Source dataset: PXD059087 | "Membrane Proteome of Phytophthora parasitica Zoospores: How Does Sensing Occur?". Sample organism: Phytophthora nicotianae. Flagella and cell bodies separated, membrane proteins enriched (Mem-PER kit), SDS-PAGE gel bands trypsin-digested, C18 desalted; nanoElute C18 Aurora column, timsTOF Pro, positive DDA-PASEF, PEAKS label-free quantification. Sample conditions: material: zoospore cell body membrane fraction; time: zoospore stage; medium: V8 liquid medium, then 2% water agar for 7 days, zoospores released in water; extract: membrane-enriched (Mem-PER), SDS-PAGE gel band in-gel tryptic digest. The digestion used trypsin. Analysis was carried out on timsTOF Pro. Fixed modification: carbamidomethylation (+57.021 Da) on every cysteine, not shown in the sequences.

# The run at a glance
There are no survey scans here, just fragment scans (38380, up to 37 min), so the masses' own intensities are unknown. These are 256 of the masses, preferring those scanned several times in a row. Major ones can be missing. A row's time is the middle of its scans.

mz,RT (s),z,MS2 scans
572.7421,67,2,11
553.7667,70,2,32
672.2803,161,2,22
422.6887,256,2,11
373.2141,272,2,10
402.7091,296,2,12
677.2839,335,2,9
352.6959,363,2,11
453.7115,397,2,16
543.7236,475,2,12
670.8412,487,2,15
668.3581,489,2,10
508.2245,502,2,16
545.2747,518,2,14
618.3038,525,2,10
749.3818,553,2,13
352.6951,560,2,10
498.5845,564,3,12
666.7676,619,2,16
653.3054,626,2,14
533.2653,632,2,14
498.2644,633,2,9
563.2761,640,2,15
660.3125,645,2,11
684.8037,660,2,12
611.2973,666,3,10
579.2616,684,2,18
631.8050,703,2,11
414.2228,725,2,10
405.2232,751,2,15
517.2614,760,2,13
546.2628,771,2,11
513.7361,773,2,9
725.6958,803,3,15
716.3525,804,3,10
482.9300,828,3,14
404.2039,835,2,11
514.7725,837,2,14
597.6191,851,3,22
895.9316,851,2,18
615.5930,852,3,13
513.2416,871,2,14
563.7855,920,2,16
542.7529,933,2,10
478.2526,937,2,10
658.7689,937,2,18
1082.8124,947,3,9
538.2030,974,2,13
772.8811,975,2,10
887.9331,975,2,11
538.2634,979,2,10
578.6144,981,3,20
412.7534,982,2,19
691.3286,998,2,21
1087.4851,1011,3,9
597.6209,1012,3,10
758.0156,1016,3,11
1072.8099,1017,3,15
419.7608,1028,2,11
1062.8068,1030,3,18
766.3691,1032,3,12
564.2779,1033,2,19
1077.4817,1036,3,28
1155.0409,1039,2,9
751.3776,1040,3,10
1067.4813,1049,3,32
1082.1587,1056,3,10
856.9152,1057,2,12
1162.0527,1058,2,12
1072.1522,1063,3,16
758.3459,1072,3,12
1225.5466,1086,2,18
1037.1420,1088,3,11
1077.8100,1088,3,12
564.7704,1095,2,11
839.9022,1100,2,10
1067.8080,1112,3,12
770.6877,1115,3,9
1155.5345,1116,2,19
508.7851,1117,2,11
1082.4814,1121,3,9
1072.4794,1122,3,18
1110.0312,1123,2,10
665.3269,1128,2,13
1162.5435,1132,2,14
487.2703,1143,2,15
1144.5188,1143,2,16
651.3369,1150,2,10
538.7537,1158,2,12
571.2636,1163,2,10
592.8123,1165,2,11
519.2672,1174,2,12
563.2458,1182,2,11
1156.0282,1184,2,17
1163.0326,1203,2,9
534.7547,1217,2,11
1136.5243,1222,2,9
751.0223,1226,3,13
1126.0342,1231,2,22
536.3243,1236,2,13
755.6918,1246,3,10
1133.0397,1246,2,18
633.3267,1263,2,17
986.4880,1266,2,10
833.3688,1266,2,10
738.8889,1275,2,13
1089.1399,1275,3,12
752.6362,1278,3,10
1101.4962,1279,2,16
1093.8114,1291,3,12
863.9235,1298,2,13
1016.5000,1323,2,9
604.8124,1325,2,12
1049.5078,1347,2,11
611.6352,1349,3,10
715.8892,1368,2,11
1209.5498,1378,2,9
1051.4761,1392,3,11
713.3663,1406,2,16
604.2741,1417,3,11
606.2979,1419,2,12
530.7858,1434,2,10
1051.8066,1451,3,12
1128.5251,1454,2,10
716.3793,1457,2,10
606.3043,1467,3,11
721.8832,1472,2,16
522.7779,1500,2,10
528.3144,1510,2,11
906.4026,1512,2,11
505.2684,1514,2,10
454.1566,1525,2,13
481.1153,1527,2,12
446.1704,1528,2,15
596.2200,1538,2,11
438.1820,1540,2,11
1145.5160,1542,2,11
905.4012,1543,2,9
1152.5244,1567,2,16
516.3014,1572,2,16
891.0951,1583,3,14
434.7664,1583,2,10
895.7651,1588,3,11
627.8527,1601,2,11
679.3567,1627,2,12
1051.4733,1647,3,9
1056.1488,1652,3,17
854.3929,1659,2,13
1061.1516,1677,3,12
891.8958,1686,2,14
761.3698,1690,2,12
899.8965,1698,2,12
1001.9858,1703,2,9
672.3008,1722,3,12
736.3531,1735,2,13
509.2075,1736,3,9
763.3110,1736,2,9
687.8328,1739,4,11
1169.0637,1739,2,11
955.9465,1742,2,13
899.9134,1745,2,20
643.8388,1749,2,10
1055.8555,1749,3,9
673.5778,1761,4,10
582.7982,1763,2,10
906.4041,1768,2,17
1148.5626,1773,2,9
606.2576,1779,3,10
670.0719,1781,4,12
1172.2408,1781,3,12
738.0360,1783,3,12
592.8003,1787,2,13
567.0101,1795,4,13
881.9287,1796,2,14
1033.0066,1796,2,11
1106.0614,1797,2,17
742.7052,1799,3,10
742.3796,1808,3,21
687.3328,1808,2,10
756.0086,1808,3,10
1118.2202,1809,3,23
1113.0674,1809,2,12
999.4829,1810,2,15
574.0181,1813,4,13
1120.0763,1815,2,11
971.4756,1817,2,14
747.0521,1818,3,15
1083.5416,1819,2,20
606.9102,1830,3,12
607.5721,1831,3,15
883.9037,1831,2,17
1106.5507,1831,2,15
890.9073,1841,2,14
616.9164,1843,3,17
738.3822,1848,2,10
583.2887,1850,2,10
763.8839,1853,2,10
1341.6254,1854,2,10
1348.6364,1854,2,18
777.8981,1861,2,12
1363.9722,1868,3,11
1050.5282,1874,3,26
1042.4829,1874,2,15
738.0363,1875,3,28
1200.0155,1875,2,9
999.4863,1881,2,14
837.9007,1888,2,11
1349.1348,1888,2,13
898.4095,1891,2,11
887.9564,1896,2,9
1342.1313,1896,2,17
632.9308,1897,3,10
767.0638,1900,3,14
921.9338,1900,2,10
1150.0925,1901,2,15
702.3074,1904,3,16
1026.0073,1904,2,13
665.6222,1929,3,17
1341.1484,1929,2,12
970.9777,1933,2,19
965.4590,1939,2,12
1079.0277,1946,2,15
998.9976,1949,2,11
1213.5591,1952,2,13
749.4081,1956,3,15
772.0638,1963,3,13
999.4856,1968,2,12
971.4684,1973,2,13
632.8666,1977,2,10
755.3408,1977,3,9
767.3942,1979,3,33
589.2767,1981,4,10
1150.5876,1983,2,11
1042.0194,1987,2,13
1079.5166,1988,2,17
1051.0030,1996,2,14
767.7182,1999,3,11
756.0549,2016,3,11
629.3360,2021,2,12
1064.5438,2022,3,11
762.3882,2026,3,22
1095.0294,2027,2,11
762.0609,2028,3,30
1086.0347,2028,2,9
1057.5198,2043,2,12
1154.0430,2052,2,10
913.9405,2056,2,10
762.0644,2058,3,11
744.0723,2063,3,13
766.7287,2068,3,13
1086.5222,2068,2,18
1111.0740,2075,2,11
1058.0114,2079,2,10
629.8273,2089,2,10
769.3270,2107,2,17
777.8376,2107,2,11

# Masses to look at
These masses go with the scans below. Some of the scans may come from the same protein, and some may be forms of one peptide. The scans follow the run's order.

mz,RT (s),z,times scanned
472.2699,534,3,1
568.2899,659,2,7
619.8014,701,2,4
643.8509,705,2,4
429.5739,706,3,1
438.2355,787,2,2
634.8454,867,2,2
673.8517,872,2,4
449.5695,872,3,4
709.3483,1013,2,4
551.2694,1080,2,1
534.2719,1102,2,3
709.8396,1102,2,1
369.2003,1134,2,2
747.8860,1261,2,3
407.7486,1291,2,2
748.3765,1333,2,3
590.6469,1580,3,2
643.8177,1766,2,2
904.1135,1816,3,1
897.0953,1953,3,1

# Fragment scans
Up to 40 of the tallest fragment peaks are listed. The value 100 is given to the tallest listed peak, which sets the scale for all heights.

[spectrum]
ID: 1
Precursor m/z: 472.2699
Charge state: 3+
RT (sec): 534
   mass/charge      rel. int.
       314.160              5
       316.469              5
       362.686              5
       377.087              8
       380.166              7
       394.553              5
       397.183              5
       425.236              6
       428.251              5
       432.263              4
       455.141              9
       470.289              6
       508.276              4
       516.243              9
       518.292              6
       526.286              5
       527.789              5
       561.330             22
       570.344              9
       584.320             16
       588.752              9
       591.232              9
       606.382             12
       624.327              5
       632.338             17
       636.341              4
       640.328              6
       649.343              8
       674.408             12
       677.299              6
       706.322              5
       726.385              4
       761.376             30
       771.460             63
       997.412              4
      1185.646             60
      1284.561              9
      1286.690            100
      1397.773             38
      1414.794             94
Likeliest peptide: KTN[Deamidated]GNKPLTLAEK
Estimated probability: 85%
Other candidates: KTNGN[Deamidated]KPLTLAEK (prob. 10%)
Same sequence; the site is what is uncertain.
Protein: Aconitate hydratase, mitochondrial (L915_11022, W2GM17)
Marked peaks for the leading candidate: 561.33 = y5, 674.41 = y6 +L, 771.46 = y7 +P, 1185.65 = y11, 1286.69 = y12 +T, 516.24 = b5, 584.32 = y11-18^2+, 314.16 = b6-17^2+, 362.69 = b7-17^2+, 526.29 = b10-17^2+, 1414.79 = prec

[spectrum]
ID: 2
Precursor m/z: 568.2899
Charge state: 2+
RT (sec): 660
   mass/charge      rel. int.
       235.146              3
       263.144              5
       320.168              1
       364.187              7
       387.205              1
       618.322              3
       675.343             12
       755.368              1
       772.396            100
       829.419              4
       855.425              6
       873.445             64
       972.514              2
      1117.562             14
Likeliest peptide: YVTPGSEQVR
Estimated probability: 99%
Other candidates: none in contention
Protein: Aconitate hydratase, mitochondrial (L915_11022, W2GM17)
Marked peaks: 618.32 = y5, 675.34 = y6 +G, 772.40 = y7 +P, 873.45 = y8 +T, 972.51 = y9 +V, 364.19 = b3 +YVT, 755.37 = y7-17, 235.15 = a2

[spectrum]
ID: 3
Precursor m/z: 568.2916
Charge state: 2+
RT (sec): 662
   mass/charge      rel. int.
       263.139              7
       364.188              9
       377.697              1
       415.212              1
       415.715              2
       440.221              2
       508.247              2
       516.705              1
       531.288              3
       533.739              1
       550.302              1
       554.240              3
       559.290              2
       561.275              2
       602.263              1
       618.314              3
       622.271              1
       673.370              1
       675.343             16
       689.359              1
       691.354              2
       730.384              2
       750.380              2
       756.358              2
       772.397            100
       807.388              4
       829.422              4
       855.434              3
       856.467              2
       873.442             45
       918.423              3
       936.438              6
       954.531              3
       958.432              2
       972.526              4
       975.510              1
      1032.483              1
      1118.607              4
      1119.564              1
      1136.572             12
The same precursor as scan 2 and at about the same time. The peaks in common include scan 2's b3, y5, y6, y7 and y8.
Likeliest peptide: YVTPGSEQVR
Estimated probability: 99%
Other candidates: none in contention
Protein: Aconitate hydratase, mitochondrial (L915_11022, W2GM17)
Marked peaks: 531.29 = y4, 618.31 = y5 +S, 675.34 = y6 +G, 772.40 = y7 +P, 873.44 = y8 +T, 263.14 = b2 +YV, 364.19 = b3 +T, 377.70 = y7-18^2+, 855.43 = y8-18, 559.29 = prec-18^2+

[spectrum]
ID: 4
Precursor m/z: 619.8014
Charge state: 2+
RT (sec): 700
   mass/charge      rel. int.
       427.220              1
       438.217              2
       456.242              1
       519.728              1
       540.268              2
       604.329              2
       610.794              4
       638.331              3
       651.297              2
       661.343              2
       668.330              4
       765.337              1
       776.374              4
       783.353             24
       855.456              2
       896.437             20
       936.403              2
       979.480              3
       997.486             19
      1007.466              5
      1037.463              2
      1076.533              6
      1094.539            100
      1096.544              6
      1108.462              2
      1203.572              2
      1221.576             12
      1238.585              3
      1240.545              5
Likeliest peptide: GSPTIDQTYEK
Estimated probability: 99%
Other candidates: none in contention
Protein: Aconitate hydratase, mitochondrial (L915_11022, W2GM17)
Marked peaks: 540.27 = y4, 668.33 = y5 +Q, 783.35 = y6 +D, 896.44 = y7 +I, 997.49 = y8 +T, 1094.54 = y9 +P, 456.24 = b5, 651.30 = y5-17, 765.34 = y6-18, 979.48 = y8-18, 1076.53 = y9-18, 610.79 = prec-18^2+, 1238.59 = prec, 427.22 = PTID internal
Apparently also in the isolation window: MATCDGCVAVR, 2+, precursor 620.27. Ions: 604.33 = y5, 661.34 = y6, 776.37 = y7, 936.40 = y8

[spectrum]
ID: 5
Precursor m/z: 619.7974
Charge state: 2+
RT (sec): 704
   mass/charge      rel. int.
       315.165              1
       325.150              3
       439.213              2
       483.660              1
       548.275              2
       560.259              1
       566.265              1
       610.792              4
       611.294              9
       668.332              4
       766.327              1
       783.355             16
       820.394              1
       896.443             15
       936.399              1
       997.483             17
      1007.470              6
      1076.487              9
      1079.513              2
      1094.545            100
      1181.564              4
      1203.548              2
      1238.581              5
Same precursor as scan 4 and at about the same time. The peaks in common include scan 4's y5, y6, y7, y8 and y9.
Likeliest peptide: GSPTIDQTYEK
Estimated probability: 99%
Other candidates: none in contention
Protein: Aconitate hydratase, mitochondrial (L915_11022, W2GM17)
Marked peaks: 439.21 = y3 +YEK, 668.33 = y5 +QT, 783.36 = y6 +D, 896.44 = y7 +I, 997.48 = y8 +T, 1094.55 = y9 +P, 1181.56 = y10 +S, 766.33 = y6-17, 325.15 = b4-18, 610.79 = prec-18^2+, 611.29 = prec-17^2+

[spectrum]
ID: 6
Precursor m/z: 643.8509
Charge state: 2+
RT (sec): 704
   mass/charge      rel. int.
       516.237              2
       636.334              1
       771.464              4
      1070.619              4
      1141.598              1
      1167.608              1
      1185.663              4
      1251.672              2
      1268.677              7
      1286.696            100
Likeliest peptide: TN[Deamidated]GNKPLTLAEK
Estimated probability: 85%
Other candidates: none in contention
Protein: Aconitate hydratase, mitochondrial (L915_11022, W2GM17)
Marked peaks: 771.46 = y7, 1070.62 = y10 +GNK, 1185.66 = y11 +N[Deamidated], 516.24 = b5, 1286.70 = prec

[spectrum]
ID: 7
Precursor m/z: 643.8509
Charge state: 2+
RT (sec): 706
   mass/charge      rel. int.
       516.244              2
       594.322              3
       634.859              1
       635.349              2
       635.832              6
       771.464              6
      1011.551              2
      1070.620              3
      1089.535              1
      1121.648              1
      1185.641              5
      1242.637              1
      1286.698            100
Same precursor as scan 6 and at about the same time. The peaks in common include scan 6's b5, y7, y10 and y11.
Likeliest peptide: TN[Deamidated]GNKPLTLAEK
Estimated probability: 90%
Other candidates: none in contention
Protein: Aconitate hydratase, mitochondrial (L915_11022, W2GM17)
Marked peaks: 771.46 = y7, 1070.62 = y10 +GNK, 1185.64 = y11 +N[Deamidated], 516.24 = b5, 1011.55 = b10, 1286.70 = prec

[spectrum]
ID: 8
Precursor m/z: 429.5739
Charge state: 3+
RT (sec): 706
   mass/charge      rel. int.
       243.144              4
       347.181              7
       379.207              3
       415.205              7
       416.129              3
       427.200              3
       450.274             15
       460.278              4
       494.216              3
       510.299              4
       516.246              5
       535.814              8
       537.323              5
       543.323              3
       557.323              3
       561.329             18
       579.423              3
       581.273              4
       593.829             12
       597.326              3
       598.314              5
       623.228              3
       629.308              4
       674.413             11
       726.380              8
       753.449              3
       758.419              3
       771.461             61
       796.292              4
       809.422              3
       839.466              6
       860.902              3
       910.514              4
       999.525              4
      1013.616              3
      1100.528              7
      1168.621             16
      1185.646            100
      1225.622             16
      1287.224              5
The same neutral mass as scan 6, in a different charge state and at about the same time. Recurring here: scan 6's b5, y7 and y11.
Likeliest peptide: TN[Deamidated]GNKPLTLAEK
Estimated probability: 95%
Other candidates: none in contention
Protein: Aconitate hydratase, mitochondrial (L915_11022, W2GM17)
Marked peaks: 460.28 = y4, 561.33 = y5 +T, 674.41 = y6 +L, 771.46 = y7 +P, 450.27 = y8^2+ +K, 1013.62 = y9 +N, 535.81 = y10^2+ +G, 1185.65 = y11 +N[Deamidated], 516.25 = b5, 726.38 = b7 +PL, 543.32 = y5-18, 753.45 = y7-18, 1168.62 = y11-17, 809.42 = b8-18, 243.14 = NK internal

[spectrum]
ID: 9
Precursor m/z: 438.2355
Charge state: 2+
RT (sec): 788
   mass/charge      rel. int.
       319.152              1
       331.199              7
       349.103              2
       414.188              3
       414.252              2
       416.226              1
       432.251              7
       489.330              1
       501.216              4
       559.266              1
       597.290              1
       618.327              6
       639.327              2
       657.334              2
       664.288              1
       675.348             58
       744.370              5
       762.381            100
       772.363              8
Likeliest peptide: LSGWTSPK
Estimated probability: 99%
Other candidates: none in contention
Protein: Aconitate hydratase, mitochondrial (L915_11022, W2GM17)
Marked peaks: 331.20 = y3 +SPK, 432.25 = y4 +T, 618.33 = y5 +W, 675.35 = y6 +G, 762.38 = y7 +S, 657.33 = y6-18, 744.37 = y7-18

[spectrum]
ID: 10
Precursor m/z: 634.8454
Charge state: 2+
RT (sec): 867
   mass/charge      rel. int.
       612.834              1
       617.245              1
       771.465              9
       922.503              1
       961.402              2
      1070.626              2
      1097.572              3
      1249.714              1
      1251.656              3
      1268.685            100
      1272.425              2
Likeliest peptide: TN[Ammonia-loss]GNKPLTLAEK
Estimated probability: 35%
Other candidates: none in contention
Protein: Aconitate hydratase, mitochondrial (L915_11022, W2GM17), if the peptide is right
Marked peaks: 771.47 = y7, 1070.63 = y10 +GNK, 922.50 = b9, 1268.69 = prec

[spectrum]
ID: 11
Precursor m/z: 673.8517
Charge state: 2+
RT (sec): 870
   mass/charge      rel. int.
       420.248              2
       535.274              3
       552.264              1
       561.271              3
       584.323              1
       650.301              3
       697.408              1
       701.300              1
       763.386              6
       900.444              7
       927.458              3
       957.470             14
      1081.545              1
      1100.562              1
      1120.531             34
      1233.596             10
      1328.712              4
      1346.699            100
Likeliest peptide: IIYGHLDDATTK
Estimated probability: 99%
Other candidates: none in contention
Protein: Aconitate hydratase, mitochondrial (L915_11022, W2GM17)
Marked peaks: 420.25 = y4, 535.27 = y5 +D, 650.30 = y6 +D, 763.39 = y7 +L, 900.44 = y8 +H, 957.47 = y9 +G, 1120.53 = y10 +Y, 1233.60 = y11 +I, 584.32 = b5, 697.41 = b6 +L, 927.46 = b8 +DD, 552.26 = y10-17^2+, 1081.55 = b10-18, 1346.70 = prec

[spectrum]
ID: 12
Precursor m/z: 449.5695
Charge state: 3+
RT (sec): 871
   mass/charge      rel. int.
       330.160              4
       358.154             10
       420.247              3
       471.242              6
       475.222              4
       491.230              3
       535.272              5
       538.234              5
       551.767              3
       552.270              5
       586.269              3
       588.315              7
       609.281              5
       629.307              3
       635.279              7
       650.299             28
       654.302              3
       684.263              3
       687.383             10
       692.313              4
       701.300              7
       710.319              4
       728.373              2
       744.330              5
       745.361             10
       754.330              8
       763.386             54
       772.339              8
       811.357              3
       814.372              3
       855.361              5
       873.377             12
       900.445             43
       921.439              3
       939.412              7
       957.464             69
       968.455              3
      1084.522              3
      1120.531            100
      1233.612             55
The same neutral mass as scan 11, at another charge and at about the same time. The peaks in common include scan 11's y4, y5, y6, y7, y8, y9, y10 and y11.
Likeliest peptide: IIYGHLDDATTK
Estimated probability: 99%
Other candidates: none in contention
Protein: Aconitate hydratase, mitochondrial (L915_11022, W2GM17)
Marked peaks: 420.25 = y4, 535.27 = y5 +D, 650.30 = y6 +D, 763.39 = y7 +L, 900.45 = y8 +H, 957.46 = y9 +G, 1120.53 = y10 +Y, 1233.61 = y11 +I, 551.77 = y10-18^2+, 358.15 = YGH internal

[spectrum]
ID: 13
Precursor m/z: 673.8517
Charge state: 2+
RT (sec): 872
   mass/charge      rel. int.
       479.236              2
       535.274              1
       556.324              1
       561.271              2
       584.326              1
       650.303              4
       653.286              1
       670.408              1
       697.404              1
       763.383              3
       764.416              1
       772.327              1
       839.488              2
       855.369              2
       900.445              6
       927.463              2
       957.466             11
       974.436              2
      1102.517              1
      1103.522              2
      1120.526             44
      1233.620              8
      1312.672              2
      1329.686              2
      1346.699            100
Same precursor as scan 11 and at about the same time. Shared peaks include that scan's b8, y5, y6, y7, y8, y9, y10 and y11.
Likeliest peptide: IIYGHLDDATTK
Estimated probability: 99%
Other candidates: none in contention
Protein: Aconitate hydratase, mitochondrial (L915_11022, W2GM17)
Marked peaks: 535.27 = y5, 650.30 = y6 +D, 763.38 = y7 +L, 900.45 = y8 +H, 957.47 = y9 +G, 479.24 = y9^2+, 1120.53 = y10 +Y, 1233.62 = y11 +I, 584.33 = b5, 697.40 = b6 +L, 927.46 = b8 +DD, 1102.52 = y10-18, 1103.52 = y10-17, 556.32 = a5, 1346.70 = prec

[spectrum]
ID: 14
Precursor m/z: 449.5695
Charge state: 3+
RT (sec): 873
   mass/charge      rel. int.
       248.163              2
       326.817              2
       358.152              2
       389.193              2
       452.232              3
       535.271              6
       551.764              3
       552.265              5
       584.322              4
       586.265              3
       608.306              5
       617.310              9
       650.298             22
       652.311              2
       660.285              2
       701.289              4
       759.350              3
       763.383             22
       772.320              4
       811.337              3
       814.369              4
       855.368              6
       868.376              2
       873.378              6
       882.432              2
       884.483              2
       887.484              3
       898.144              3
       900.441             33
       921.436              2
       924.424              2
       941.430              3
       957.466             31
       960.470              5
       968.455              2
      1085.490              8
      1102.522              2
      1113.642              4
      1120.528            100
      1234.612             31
The same precursor as scan 12 and at about the same time. Recurring here: that scan's y5, y6, y7, y8, y9 and y10.
Likeliest peptide: IIYGHLDDATTK
Estimated probability: 99%
Other candidates: none in contention
Protein: Aconitate hydratase, mitochondrial (L915_11022, W2GM17)
Marked peaks: 248.16 = y2 +TK, 535.27 = y5 +DAT, 650.30 = y6 +D, 763.38 = y7 +L, 900.44 = y8 +H, 957.47 = y9 +G, 1120.53 = y10 +Y, 617.31 = y11^2+ +I, 584.32 = b5, 882.43 = y8-18, 1102.52 = y10-18, 551.76 = y10-18^2+, 608.31 = y11-18^2+, 358.15 = YGH internal

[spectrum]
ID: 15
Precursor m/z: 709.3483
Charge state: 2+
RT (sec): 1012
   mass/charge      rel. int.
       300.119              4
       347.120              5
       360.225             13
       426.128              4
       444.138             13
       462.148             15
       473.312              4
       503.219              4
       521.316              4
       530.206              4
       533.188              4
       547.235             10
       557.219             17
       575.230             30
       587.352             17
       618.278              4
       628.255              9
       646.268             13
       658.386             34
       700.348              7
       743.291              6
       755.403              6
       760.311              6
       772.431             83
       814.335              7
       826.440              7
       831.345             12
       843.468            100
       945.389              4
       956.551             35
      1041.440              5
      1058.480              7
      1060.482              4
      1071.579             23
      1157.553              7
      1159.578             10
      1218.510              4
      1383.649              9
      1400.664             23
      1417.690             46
Likeliest peptide: GSDSDLANANIVNK
Estimated probability: 99%
Other candidates: none in contention
Protein: Aconitate hydratase, mitochondrial (L915_11022, W2GM17)
Marked peaks: 360.23 = y3 +VNK, 473.31 = y4 +I, 587.35 = y5 +N, 658.39 = y6 +A, 772.43 = y7 +N, 843.47 = y8 +A, 956.55 = y9 +L, 1071.58 = y10 +D, 347.12 = b4, 462.15 = b5 +D, 575.23 = b6 +L, 646.27 = b7 +A, 760.31 = b8 +N, 831.35 = b9 +A, 945.39 = b10 +N, 1058.48 = b11 +I, 1157.55 = b12 +V, 755.40 = y7-17, 826.44 = y8-17, 444.14 = b5-18, 557.22 = b6-18, 628.26 = b7-18, 743.29 = b8-17, 1041.44 = b11-17, 547.24 = a6, 700.35 = prec-18^2+, 1417.69 = prec

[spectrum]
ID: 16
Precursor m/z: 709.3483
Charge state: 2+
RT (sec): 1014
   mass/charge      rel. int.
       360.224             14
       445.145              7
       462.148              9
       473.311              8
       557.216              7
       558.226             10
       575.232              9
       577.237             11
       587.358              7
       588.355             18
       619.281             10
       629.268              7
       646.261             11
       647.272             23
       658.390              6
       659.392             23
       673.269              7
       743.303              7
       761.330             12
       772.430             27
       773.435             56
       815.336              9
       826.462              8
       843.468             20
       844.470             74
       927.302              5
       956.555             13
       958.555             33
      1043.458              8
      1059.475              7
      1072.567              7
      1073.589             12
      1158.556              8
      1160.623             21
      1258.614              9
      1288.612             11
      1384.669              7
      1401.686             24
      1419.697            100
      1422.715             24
Same precursor as scan 15 and at about the same time. Recurring here: that scan's b7, y3, y4, y5, y6, y7, y8 and y9.
Likeliest peptide: GSDSDLANANIVNK
Estimated probability: 99%
Other candidates: none in contention
Protein: Aconitate hydratase, mitochondrial (L915_11022, W2GM17)
Marked peaks: 360.22 = y3 +VNK, 473.31 = y4 +I, 587.36 = y5 +N, 658.39 = y6 +A, 772.43 = y7 +N, 843.47 = y8 +A, 956.56 = y9 +L, 462.15 = b5, 575.23 = b6 +L, 646.26 = b7 +A, 557.22 = b6-18

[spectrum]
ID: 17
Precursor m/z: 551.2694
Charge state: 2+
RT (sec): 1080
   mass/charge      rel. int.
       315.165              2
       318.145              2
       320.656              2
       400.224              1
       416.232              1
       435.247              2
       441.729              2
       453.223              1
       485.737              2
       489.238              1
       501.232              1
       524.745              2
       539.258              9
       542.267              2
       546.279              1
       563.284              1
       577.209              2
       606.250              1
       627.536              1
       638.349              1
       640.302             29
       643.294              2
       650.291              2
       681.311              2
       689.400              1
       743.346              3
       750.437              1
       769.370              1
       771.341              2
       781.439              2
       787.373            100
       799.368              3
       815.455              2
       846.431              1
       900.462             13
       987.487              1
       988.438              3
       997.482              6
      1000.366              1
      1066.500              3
Likeliest peptide: NSIFTSYNR
Estimated probability: 99%
Other candidates: none in contention
Protein: Aconitate hydratase, mitochondrial (L915_11022, W2GM17)
Marked peaks: 539.26 = y4, 640.30 = y5 +T, 320.66 = y5^2+, 787.37 = y6 +F, 900.46 = y7 +I, 987.49 = y8 +S, 315.17 = b3 +NSI, 563.28 = b5 +FT, 769.37 = y6-18, 441.73 = y7-18^2+, 485.74 = y8-17^2+, 542.27 = prec-18^2+

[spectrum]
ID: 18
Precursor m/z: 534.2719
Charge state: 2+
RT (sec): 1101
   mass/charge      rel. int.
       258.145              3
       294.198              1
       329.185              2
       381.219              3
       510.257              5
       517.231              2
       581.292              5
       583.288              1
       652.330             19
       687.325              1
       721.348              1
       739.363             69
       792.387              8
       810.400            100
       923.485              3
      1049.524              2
Likeliest peptide: SGIASAAESFK
Estimated probability: 99%
Other candidates: none in contention
Protein: Aconitate hydratase, mitochondrial (L915_11022, W2GM17)
Marked peaks: 510.26 = y4, 581.29 = y5 +A, 652.33 = y6 +A, 739.36 = y7 +S, 810.40 = y8 +A, 923.49 = y9 +I, 258.15 = b3 +SGI, 329.19 = b4 +A, 687.33 = b8, 721.35 = y7-18, 792.39 = y8-18

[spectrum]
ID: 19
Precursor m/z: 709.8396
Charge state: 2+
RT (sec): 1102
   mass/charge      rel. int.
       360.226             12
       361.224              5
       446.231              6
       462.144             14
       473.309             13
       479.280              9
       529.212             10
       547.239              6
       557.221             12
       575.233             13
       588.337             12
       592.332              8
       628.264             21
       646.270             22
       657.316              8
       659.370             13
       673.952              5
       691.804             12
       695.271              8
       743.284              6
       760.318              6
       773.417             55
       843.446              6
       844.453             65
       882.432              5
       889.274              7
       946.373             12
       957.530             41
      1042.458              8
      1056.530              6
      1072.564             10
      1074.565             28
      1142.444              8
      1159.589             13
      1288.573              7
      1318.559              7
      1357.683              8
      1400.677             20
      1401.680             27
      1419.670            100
Compared with scan 15, the neutral mass is about 0.98 Da heavier. The peaks in common include that scan's b5, b6, b7, b8, y3 and y4. Moved by the same mass: that scan's b10 to 946.37, y5 to 588.34, y6 to 659.37, y7 to 773.42, y8 to 844.45.
Likeliest peptide: GSDSDLANAN[Deamidated]IVNK
Estimated probability: 99%
Other candidates: none in contention
Protein: Aconitate hydratase, mitochondrial (L915_11022, W2GM17)
Marked peaks: 360.23 = y3 +VNK, 473.31 = y4 +I, 588.34 = y5 +N[Deamidated], 659.37 = y6 +A, 773.42 = y7 +N, 844.45 = y8 +A, 957.53 = y9 +L, 479.28 = y9^2+, 1072.56 = y10 +D, 1159.59 = y11 +S, 462.14 = b5, 575.23 = b6 +L, 646.27 = b7 +A, 760.32 = b8 +N, 946.37 = b10 +AN[Deamidated], 557.22 = b6-18, 628.26 = b7-18, 743.28 = b8-17, 547.24 = a6

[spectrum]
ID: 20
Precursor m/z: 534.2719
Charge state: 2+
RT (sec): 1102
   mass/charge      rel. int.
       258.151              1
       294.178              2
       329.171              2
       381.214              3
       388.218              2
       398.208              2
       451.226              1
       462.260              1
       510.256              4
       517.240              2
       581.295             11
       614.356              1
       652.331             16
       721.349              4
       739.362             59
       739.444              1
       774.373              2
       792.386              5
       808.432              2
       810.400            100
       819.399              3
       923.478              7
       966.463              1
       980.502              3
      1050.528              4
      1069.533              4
Same precursor as scan 18 and at about the same time. Shared peaks include scan 18's y4, y5, y6, y7, y8 and y9.
Likeliest peptide: SGIASAAESFK
Estimated probability: 99%
Other candidates: none in contention
Protein: Aconitate hydratase, mitochondrial (L915_11022, W2GM17)
Marked peaks: 294.18 = y2 +FK, 381.21 = y3 +S, 510.26 = y4 +E, 581.30 = y5 +A, 652.33 = y6 +A, 739.36 = y7 +S, 810.40 = y8 +A, 923.48 = y9 +I, 980.50 = y10 +G, 774.37 = b9, 721.35 = y7-18, 792.39 = y8-18, 398.21 = b5-18

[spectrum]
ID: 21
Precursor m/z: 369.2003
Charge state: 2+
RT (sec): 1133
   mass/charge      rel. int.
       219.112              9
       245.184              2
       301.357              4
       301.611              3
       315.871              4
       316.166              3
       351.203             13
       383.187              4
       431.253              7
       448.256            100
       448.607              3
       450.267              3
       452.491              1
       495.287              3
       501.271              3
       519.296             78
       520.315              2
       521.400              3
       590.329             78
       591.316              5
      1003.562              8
Likeliest peptide: FAAPFGK
Estimated probability: 95%
Other candidates: none in contention
Protein: Aconitate hydratase, mitochondrial (L915_11022, W2GM17)
Marked peaks: 351.20 = y3 +FGK, 448.26 = y4 +P, 519.30 = y5 +A, 590.33 = y6 +A, 219.11 = b2 +FA, 316.17 = APF internal

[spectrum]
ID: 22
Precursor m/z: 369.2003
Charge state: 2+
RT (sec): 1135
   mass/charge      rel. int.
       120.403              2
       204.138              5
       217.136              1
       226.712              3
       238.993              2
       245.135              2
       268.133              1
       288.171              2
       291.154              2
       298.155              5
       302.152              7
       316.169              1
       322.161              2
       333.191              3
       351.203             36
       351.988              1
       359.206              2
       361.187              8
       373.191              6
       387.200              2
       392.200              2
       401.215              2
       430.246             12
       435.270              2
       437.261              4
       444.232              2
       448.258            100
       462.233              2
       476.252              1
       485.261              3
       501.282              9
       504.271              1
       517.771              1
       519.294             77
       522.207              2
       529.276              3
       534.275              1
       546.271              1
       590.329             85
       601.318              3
The same precursor as scan 21 and at about the same time. Recurring here: scan 21's y3, y4, y5 and y6.
Likeliest peptide: FAAPFGK
Estimated probability: 99%
Other candidates: none in contention
Protein: Aconitate hydratase, mitochondrial (L915_11022, W2GM17)
Marked peaks: 204.14 = y2 +GK, 351.20 = y3 +F, 448.26 = y4 +P, 519.29 = y5 +A, 590.33 = y6 +A, 387.20 = b4, 534.28 = b5 +F, 333.19 = y3-18, 430.25 = y4-18, 359.21 = a4, 302.15 = PFG internal, 316.17 = APF internal, 373.19 = APFG internal

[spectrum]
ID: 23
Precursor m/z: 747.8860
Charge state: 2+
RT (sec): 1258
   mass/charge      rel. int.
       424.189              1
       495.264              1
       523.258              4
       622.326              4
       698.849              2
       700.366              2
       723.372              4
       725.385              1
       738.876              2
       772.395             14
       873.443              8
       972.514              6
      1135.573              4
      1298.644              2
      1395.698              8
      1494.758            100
Against scan 3, the neutral mass is about 359.19 Da heavier. Recurring here: that scan's y7 and y8. Moved by the same mass: that scan's b2 to 622.33 (b5 here), b3 to 723.37 (b6 here).
Likeliest peptide: VPYYVTPGSEQVR
Estimated probability: 99%
Other candidates: none in contention
Protein: Aconitate hydratase, mitochondrial (L915_11022, W2GM17)
Marked peaks: 772.40 = y7, 873.44 = y8 +T, 972.51 = y9 +V, 1135.57 = y10 +Y, 1298.64 = y11 +Y, 1395.70 = y12 +P, 523.26 = b4, 622.33 = b5 +V, 723.37 = b6 +T, 495.26 = a4, 738.88 = prec-18^2+, 1494.76 = prec, 424.19 = PYY internal

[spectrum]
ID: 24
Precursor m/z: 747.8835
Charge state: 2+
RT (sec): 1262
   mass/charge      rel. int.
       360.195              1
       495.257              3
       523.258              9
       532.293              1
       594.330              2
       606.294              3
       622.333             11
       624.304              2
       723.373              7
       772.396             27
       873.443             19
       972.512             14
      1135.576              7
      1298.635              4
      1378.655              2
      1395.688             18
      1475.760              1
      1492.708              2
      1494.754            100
The same precursor as scan 23 and at about the same time. Recurring here: that scan's b5, b6, y7, y8, y9, y10, y11 and y12.
Likeliest peptide: VPYYVTPGSEQVR
Estimated probability: 99%
Other candidates: none in contention
Protein: Aconitate hydratase, mitochondrial (L915_11022, W2GM17)
Marked peaks: 772.40 = y7, 873.44 = y8 +T, 972.51 = y9 +V, 1135.58 = y10 +Y, 1298.64 = y11 +Y, 1395.69 = y12 +P, 360.20 = b3 +VPY, 523.26 = b4 +Y, 622.33 = b5 +V, 723.37 = b6 +T, 1378.66 = y12-17, 594.33 = a5, 1494.75 = prec, 624.30 = PYYVT internal

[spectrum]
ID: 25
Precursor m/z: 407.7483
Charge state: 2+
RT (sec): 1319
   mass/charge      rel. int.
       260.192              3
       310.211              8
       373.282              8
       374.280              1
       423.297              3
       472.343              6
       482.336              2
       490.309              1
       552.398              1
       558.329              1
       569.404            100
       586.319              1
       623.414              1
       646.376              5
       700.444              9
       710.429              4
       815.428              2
Likeliest peptide: NMPVLIK
Estimated probability: 99%
Other candidates: none in contention
Protein: Aconitate hydratase, mitochondrial (L915_11022, W2GM17)
Marked peaks: 373.28 = y3 +LIK, 569.40 = y5 +PV, 700.44 = y6 +M, 310.21 = PVL internal, 423.30 = PVLI internal

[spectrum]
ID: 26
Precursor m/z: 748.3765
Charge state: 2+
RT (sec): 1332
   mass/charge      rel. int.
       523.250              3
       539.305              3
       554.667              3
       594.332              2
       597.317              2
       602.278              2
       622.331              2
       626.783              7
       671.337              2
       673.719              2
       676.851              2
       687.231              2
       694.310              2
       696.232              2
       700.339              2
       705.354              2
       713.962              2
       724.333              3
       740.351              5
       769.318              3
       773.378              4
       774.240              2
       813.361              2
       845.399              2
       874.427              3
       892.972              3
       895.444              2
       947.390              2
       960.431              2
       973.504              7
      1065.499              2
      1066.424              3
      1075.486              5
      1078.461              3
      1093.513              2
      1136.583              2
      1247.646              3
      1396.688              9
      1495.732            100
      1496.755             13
Compared with scan 23, this peptide measures about 0.98 Da heavier. Recurring here: scan 23's b4 and b5. Shifted by that mass: that scan's y7 to 773.38, y8 to 874.43, y9 to 973.50, y12 to 1396.69.
Likeliest peptide: VPYYVTPGSEQ[Deamidated]VR
Estimated probability: 65%
Other candidates: VPYYVTPGSEQVR[Deamidated] (prob. 10%)
Same sequence; the site is what is uncertain.
Protein: Aconitate hydratase, mitochondrial (L915_11022, W2GM17), if the peptide is right
Marked peaks for the leading candidate: 773.38 = y7, 874.43 = y8 +T, 973.50 = y9 +V, 1396.69 = y12 +PYY, 523.25 = b4, 622.33 = b5 +V, 1093.51 = b10, 602.28 = y5-17, 705.35 = b6-18, 594.33 = a5

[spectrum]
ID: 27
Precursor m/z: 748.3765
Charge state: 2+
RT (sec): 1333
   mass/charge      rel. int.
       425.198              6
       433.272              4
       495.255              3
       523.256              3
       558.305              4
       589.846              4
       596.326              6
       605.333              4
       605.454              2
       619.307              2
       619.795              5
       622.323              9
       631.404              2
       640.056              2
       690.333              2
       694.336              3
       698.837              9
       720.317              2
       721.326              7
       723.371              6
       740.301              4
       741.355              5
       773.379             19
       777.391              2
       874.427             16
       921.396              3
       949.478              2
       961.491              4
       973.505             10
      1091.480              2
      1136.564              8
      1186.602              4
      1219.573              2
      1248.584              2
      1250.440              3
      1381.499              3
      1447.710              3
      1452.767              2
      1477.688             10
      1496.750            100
Against scan 23, the neutral mass is about 0.98 Da heavier. Shared peaks include scan 23's b4, b5 and b6. Shifted by that mass: scan 23's y7 to 773.38, y8 to 874.43, y9 to 973.51, y10 to 1136.56.
Likeliest peptide: VPYYVTPGSEQ[Deamidated]VR
Estimated probability: 95%
Other candidates: none in contention
Protein: Aconitate hydratase, mitochondrial (L915_11022, W2GM17)
Marked peaks: 619.31 = y5, 773.38 = y7 +PG, 874.43 = y8 +T, 973.51 = y9 +V, 1136.56 = y10 +Y, 698.84 = y12^2+ +PY, 523.26 = b4, 622.32 = b5 +V, 723.37 = b6 +T, 690.33 = y12-17^2+

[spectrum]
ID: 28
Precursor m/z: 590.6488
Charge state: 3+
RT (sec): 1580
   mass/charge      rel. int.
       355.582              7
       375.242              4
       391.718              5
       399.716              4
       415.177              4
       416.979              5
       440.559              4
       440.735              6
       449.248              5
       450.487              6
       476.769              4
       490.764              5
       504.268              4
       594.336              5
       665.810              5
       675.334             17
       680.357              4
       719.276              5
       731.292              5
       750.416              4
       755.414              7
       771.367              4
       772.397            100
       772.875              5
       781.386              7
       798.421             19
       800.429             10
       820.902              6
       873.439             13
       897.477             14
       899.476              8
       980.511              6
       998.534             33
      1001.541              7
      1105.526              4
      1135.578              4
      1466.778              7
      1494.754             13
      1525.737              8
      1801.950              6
Against scan 23, the neutral mass is about 275.17 Da heavier. Shared peaks include that scan's y7, y8 and y10. Moved by the same mass: that scan's b4 to 798.42 (b6 here), b5 to 897.48 (b7 here), b6 to 998.53 (b8 here).
Likeliest peptide: FKVPYYVTPGSEQVR
Estimated probability: 99%
Other candidates: none in contention
Protein: Aconitate hydratase, mitochondrial (L915_11022, W2GM17)
Marked peaks: 675.33 = y6, 772.40 = y7 +P, 873.44 = y8 +T, 1135.58 = y10 +YV, 1494.75 = y13 +VPY, 375.24 = b3 +FKV, 798.42 = b6 +PYY, 399.72 = b6^2+, 897.48 = b7 +V, 449.25 = b7^2+, 998.53 = b8 +T, 781.39 = b6-17, 440.74 = b7-17^2+, 980.51 = b8-18, 490.76 = b8-18^2+

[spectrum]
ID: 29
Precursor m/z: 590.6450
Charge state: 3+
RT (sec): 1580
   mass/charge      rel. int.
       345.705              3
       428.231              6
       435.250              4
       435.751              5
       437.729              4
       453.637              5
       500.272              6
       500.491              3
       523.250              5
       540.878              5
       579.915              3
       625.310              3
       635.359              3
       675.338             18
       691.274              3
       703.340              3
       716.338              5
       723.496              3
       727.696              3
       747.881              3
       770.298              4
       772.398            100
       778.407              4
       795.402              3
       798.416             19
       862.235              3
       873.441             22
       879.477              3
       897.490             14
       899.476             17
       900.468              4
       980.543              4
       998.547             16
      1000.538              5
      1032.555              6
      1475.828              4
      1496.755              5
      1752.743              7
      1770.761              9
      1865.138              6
Same precursor as scan 28 and at about the same time. Recurring here: that scan's b6, b7, b8, y6, y7 and y8.
Likeliest peptide: FKVPYYVTPGSEQVR
Estimated probability: 99%
Other candidates: none in contention
Protein: Aconitate hydratase, mitochondrial (L915_11022, W2GM17)
Marked peaks: 675.34 = y6, 772.40 = y7 +P, 873.44 = y8 +T, 747.88 = y13^2+, 635.36 = b5, 798.42 = b6 +Y, 897.49 = b7 +V, 998.55 = b8 +T, 1496.76 = b13, 879.48 = b7-18, 980.54 = b8-18

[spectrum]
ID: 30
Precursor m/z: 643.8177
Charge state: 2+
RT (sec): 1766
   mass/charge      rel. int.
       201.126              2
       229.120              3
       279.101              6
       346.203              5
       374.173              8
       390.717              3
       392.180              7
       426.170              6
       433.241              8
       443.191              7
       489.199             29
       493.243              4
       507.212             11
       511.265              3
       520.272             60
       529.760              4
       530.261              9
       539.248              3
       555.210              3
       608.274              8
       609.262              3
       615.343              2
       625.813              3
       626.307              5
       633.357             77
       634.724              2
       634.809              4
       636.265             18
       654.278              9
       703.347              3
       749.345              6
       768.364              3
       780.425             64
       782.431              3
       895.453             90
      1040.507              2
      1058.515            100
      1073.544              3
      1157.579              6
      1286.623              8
Likeliest peptide: EVYDFLSSAGAK
Estimated probability: 99%
Other candidates: none in contention
Protein: Aconitate hydratase, mitochondrial (L915_11022, W2GM17)
Marked peaks: 433.24 = y5, 520.27 = y6 +S, 633.36 = y7 +L, 780.43 = y8 +F, 390.72 = y8^2+, 895.45 = y9 +D, 1058.52 = y10 +Y, 529.76 = y10^2+, 1157.58 = y11 +V, 229.12 = b2 +EV, 392.18 = b3 +Y, 507.21 = b4 +D, 654.28 = b5 +F, 615.34 = y7-18, 1040.51 = y10-18, 374.17 = b3-18, 489.20 = b4-18, 636.27 = b5-18, 749.35 = b6-18, 201.13 = a2, 634.81 = prec-18^2+, 1286.62 = prec, 539.25 = YDFL internal

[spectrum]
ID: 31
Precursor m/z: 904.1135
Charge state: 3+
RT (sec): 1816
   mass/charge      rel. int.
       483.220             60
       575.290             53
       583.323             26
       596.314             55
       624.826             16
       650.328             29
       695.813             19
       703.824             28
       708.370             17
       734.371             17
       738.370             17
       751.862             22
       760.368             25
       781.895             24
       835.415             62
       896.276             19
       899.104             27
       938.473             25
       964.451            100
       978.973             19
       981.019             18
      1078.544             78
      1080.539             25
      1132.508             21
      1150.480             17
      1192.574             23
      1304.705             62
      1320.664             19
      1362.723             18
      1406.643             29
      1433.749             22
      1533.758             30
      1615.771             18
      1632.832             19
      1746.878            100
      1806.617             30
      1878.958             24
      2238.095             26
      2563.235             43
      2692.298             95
Likeliest peptide: GHLDNISNNLLIGAENAETGETNSVK
Estimated probability: 90%
Other candidates: none in contention
Protein: a variant or close relative of Aconitate hydratase, mitochondrial (L915_11022, W2GM17)
Marked peaks: 734.37 = y7, 835.42 = y8 +T, 964.45 = y9 +E, 1406.64 = y14, 703.82 = y14^2+, 760.37 = y15^2+ +I, 1632.83 = y16 +L, 650.33 = b6, 483.22 = b9^2+ +SNN, 1078.54 = b10 +L, 596.31 = b11^2+ +L, 1304.71 = b12 +I, 1746.88 = b17, 938.47 = b18^2+ +E, 1132.51 = y11-17, 751.86 = y15-17^2+, 1615.77 = y16-17, 978.97 = y19-17^2+, 708.37 = b14-17^2+

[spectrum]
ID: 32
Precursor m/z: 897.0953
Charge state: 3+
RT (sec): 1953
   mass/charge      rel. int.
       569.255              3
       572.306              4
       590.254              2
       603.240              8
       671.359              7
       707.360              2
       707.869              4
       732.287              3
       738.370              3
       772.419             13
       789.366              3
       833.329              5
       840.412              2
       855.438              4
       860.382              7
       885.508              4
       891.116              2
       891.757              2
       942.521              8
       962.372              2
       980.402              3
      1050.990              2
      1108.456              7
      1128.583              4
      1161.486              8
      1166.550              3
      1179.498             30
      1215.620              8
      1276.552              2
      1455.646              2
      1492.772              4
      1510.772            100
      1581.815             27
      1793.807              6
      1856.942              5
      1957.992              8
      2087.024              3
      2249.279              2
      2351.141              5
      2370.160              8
Likeliest peptide: GFDPGEETFQAPPTSGEGLTVNVDPK
Estimated probability: 99%
Other candidates: none in contention
Protein: Aconitate hydratase, mitochondrial (L915_11022, W2GM17)
Marked peaks: 572.31 = y5, 671.36 = y6 +V, 772.42 = y7 +T, 885.51 = y8 +L, 942.52 = y9 +G, 1128.58 = y11 +GE, 1215.62 = y12 +S, 707.36 = y14^2+ +PT, 1510.77 = y15 +P, 1581.82 = y16 +A, 855.44 = y17^2+ +Q, 1856.94 = y18 +F, 1957.99 = y19 +T, 2087.02 = y20 +E, 2370.16 = y23 +PGE, 603.24 = b6, 732.29 = b7 +E, 833.33 = b8 +T, 980.40 = b9 +F, 1108.46 = b10 +Q, 1179.50 = b11 +A, 1276.55 = b12 +P, 1492.77 = y15-18, 962.37 = b9-18, 1161.49 = b11-18, 569.26 = PPTSGE internal

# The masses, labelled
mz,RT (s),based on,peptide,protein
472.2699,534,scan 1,KTN[Deamidated]GNKPLTLAEK (site uncertain),"Aconitate hydratase, mitochondrial (W2GM17)"
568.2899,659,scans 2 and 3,YVTPGSEQVR,"Aconitate hydratase, mitochondrial (W2GM17)"
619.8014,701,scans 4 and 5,GSPTIDQTYEK,"Aconitate hydratase, mitochondrial (W2GM17)"
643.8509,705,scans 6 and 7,TN[Deamidated]GNKPLTLAEK,"Aconitate hydratase, mitochondrial (W2GM17)"
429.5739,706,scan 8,TN[Deamidated]GNKPLTLAEK,"Aconitate hydratase, mitochondrial (W2GM17)"
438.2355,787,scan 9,LSGWTSPK,"Aconitate hydratase, mitochondrial (W2GM17)"
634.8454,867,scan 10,TN[Ammonia-loss]GNKPLTLAEK (only a guess),"Aconitate hydratase, mitochondrial (W2GM17), if the peptide is right"
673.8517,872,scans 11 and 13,IIYGHLDDATTK,"Aconitate hydratase, mitochondrial (W2GM17)"
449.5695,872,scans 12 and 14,IIYGHLDDATTK,"Aconitate hydratase, mitochondrial (W2GM17)"
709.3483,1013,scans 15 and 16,GSDSDLANANIVNK,"Aconitate hydratase, mitochondrial (W2GM17)"
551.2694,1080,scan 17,NSIFTSYNR,"Aconitate hydratase, mitochondrial (W2GM17)"
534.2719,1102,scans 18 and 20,SGIASAAESFK,"Aconitate hydratase, mitochondrial (W2GM17)"
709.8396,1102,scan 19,GSDSDLANAN[Deamidated]IVNK,"Aconitate hydratase, mitochondrial (W2GM17)"
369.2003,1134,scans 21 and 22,FAAPFGK,"Aconitate hydratase, mitochondrial (W2GM17)"
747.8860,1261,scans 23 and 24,VPYYVTPGSEQVR,"Aconitate hydratase, mitochondrial (W2GM17)"
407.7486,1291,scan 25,NMPVLIK,"Aconitate hydratase, mitochondrial (W2GM17)"
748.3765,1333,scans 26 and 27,VPYYVTPGSEQ[Deamidated]VR,"Aconitate hydratase, mitochondrial (W2GM17)"
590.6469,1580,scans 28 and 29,FKVPYYVTPGSEQVR,"Aconitate hydratase, mitochondrial (W2GM17)"
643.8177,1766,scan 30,EVYDFLSSAGAK,"Aconitate hydratase, mitochondrial (W2GM17)"
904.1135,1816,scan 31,GHLDNISNNLLIGAENAETGETNSVK,"a variant or close relative of Aconitate hydratase, mitochondrial (W2GM17)"
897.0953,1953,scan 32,GFDPGEETFQAPPTSGEGLTVNVDPK,"Aconitate hydratase, mitochondrial (W2GM17)"

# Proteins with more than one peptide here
- Scans 1, 2, 3, 4, 5, 6, 7, 8, 9, 11, 12, 13, 14, 15, 16, 17, 18, 19, 20, 21, 22, 23, 24, 25, 27, 28, 29, 30, 31 and 32: 16 peptides of Aconitate hydratase, mitochondrial (L915_11022, W2GM17) or of its close relatives. Scans 10 and 26 may belong here too.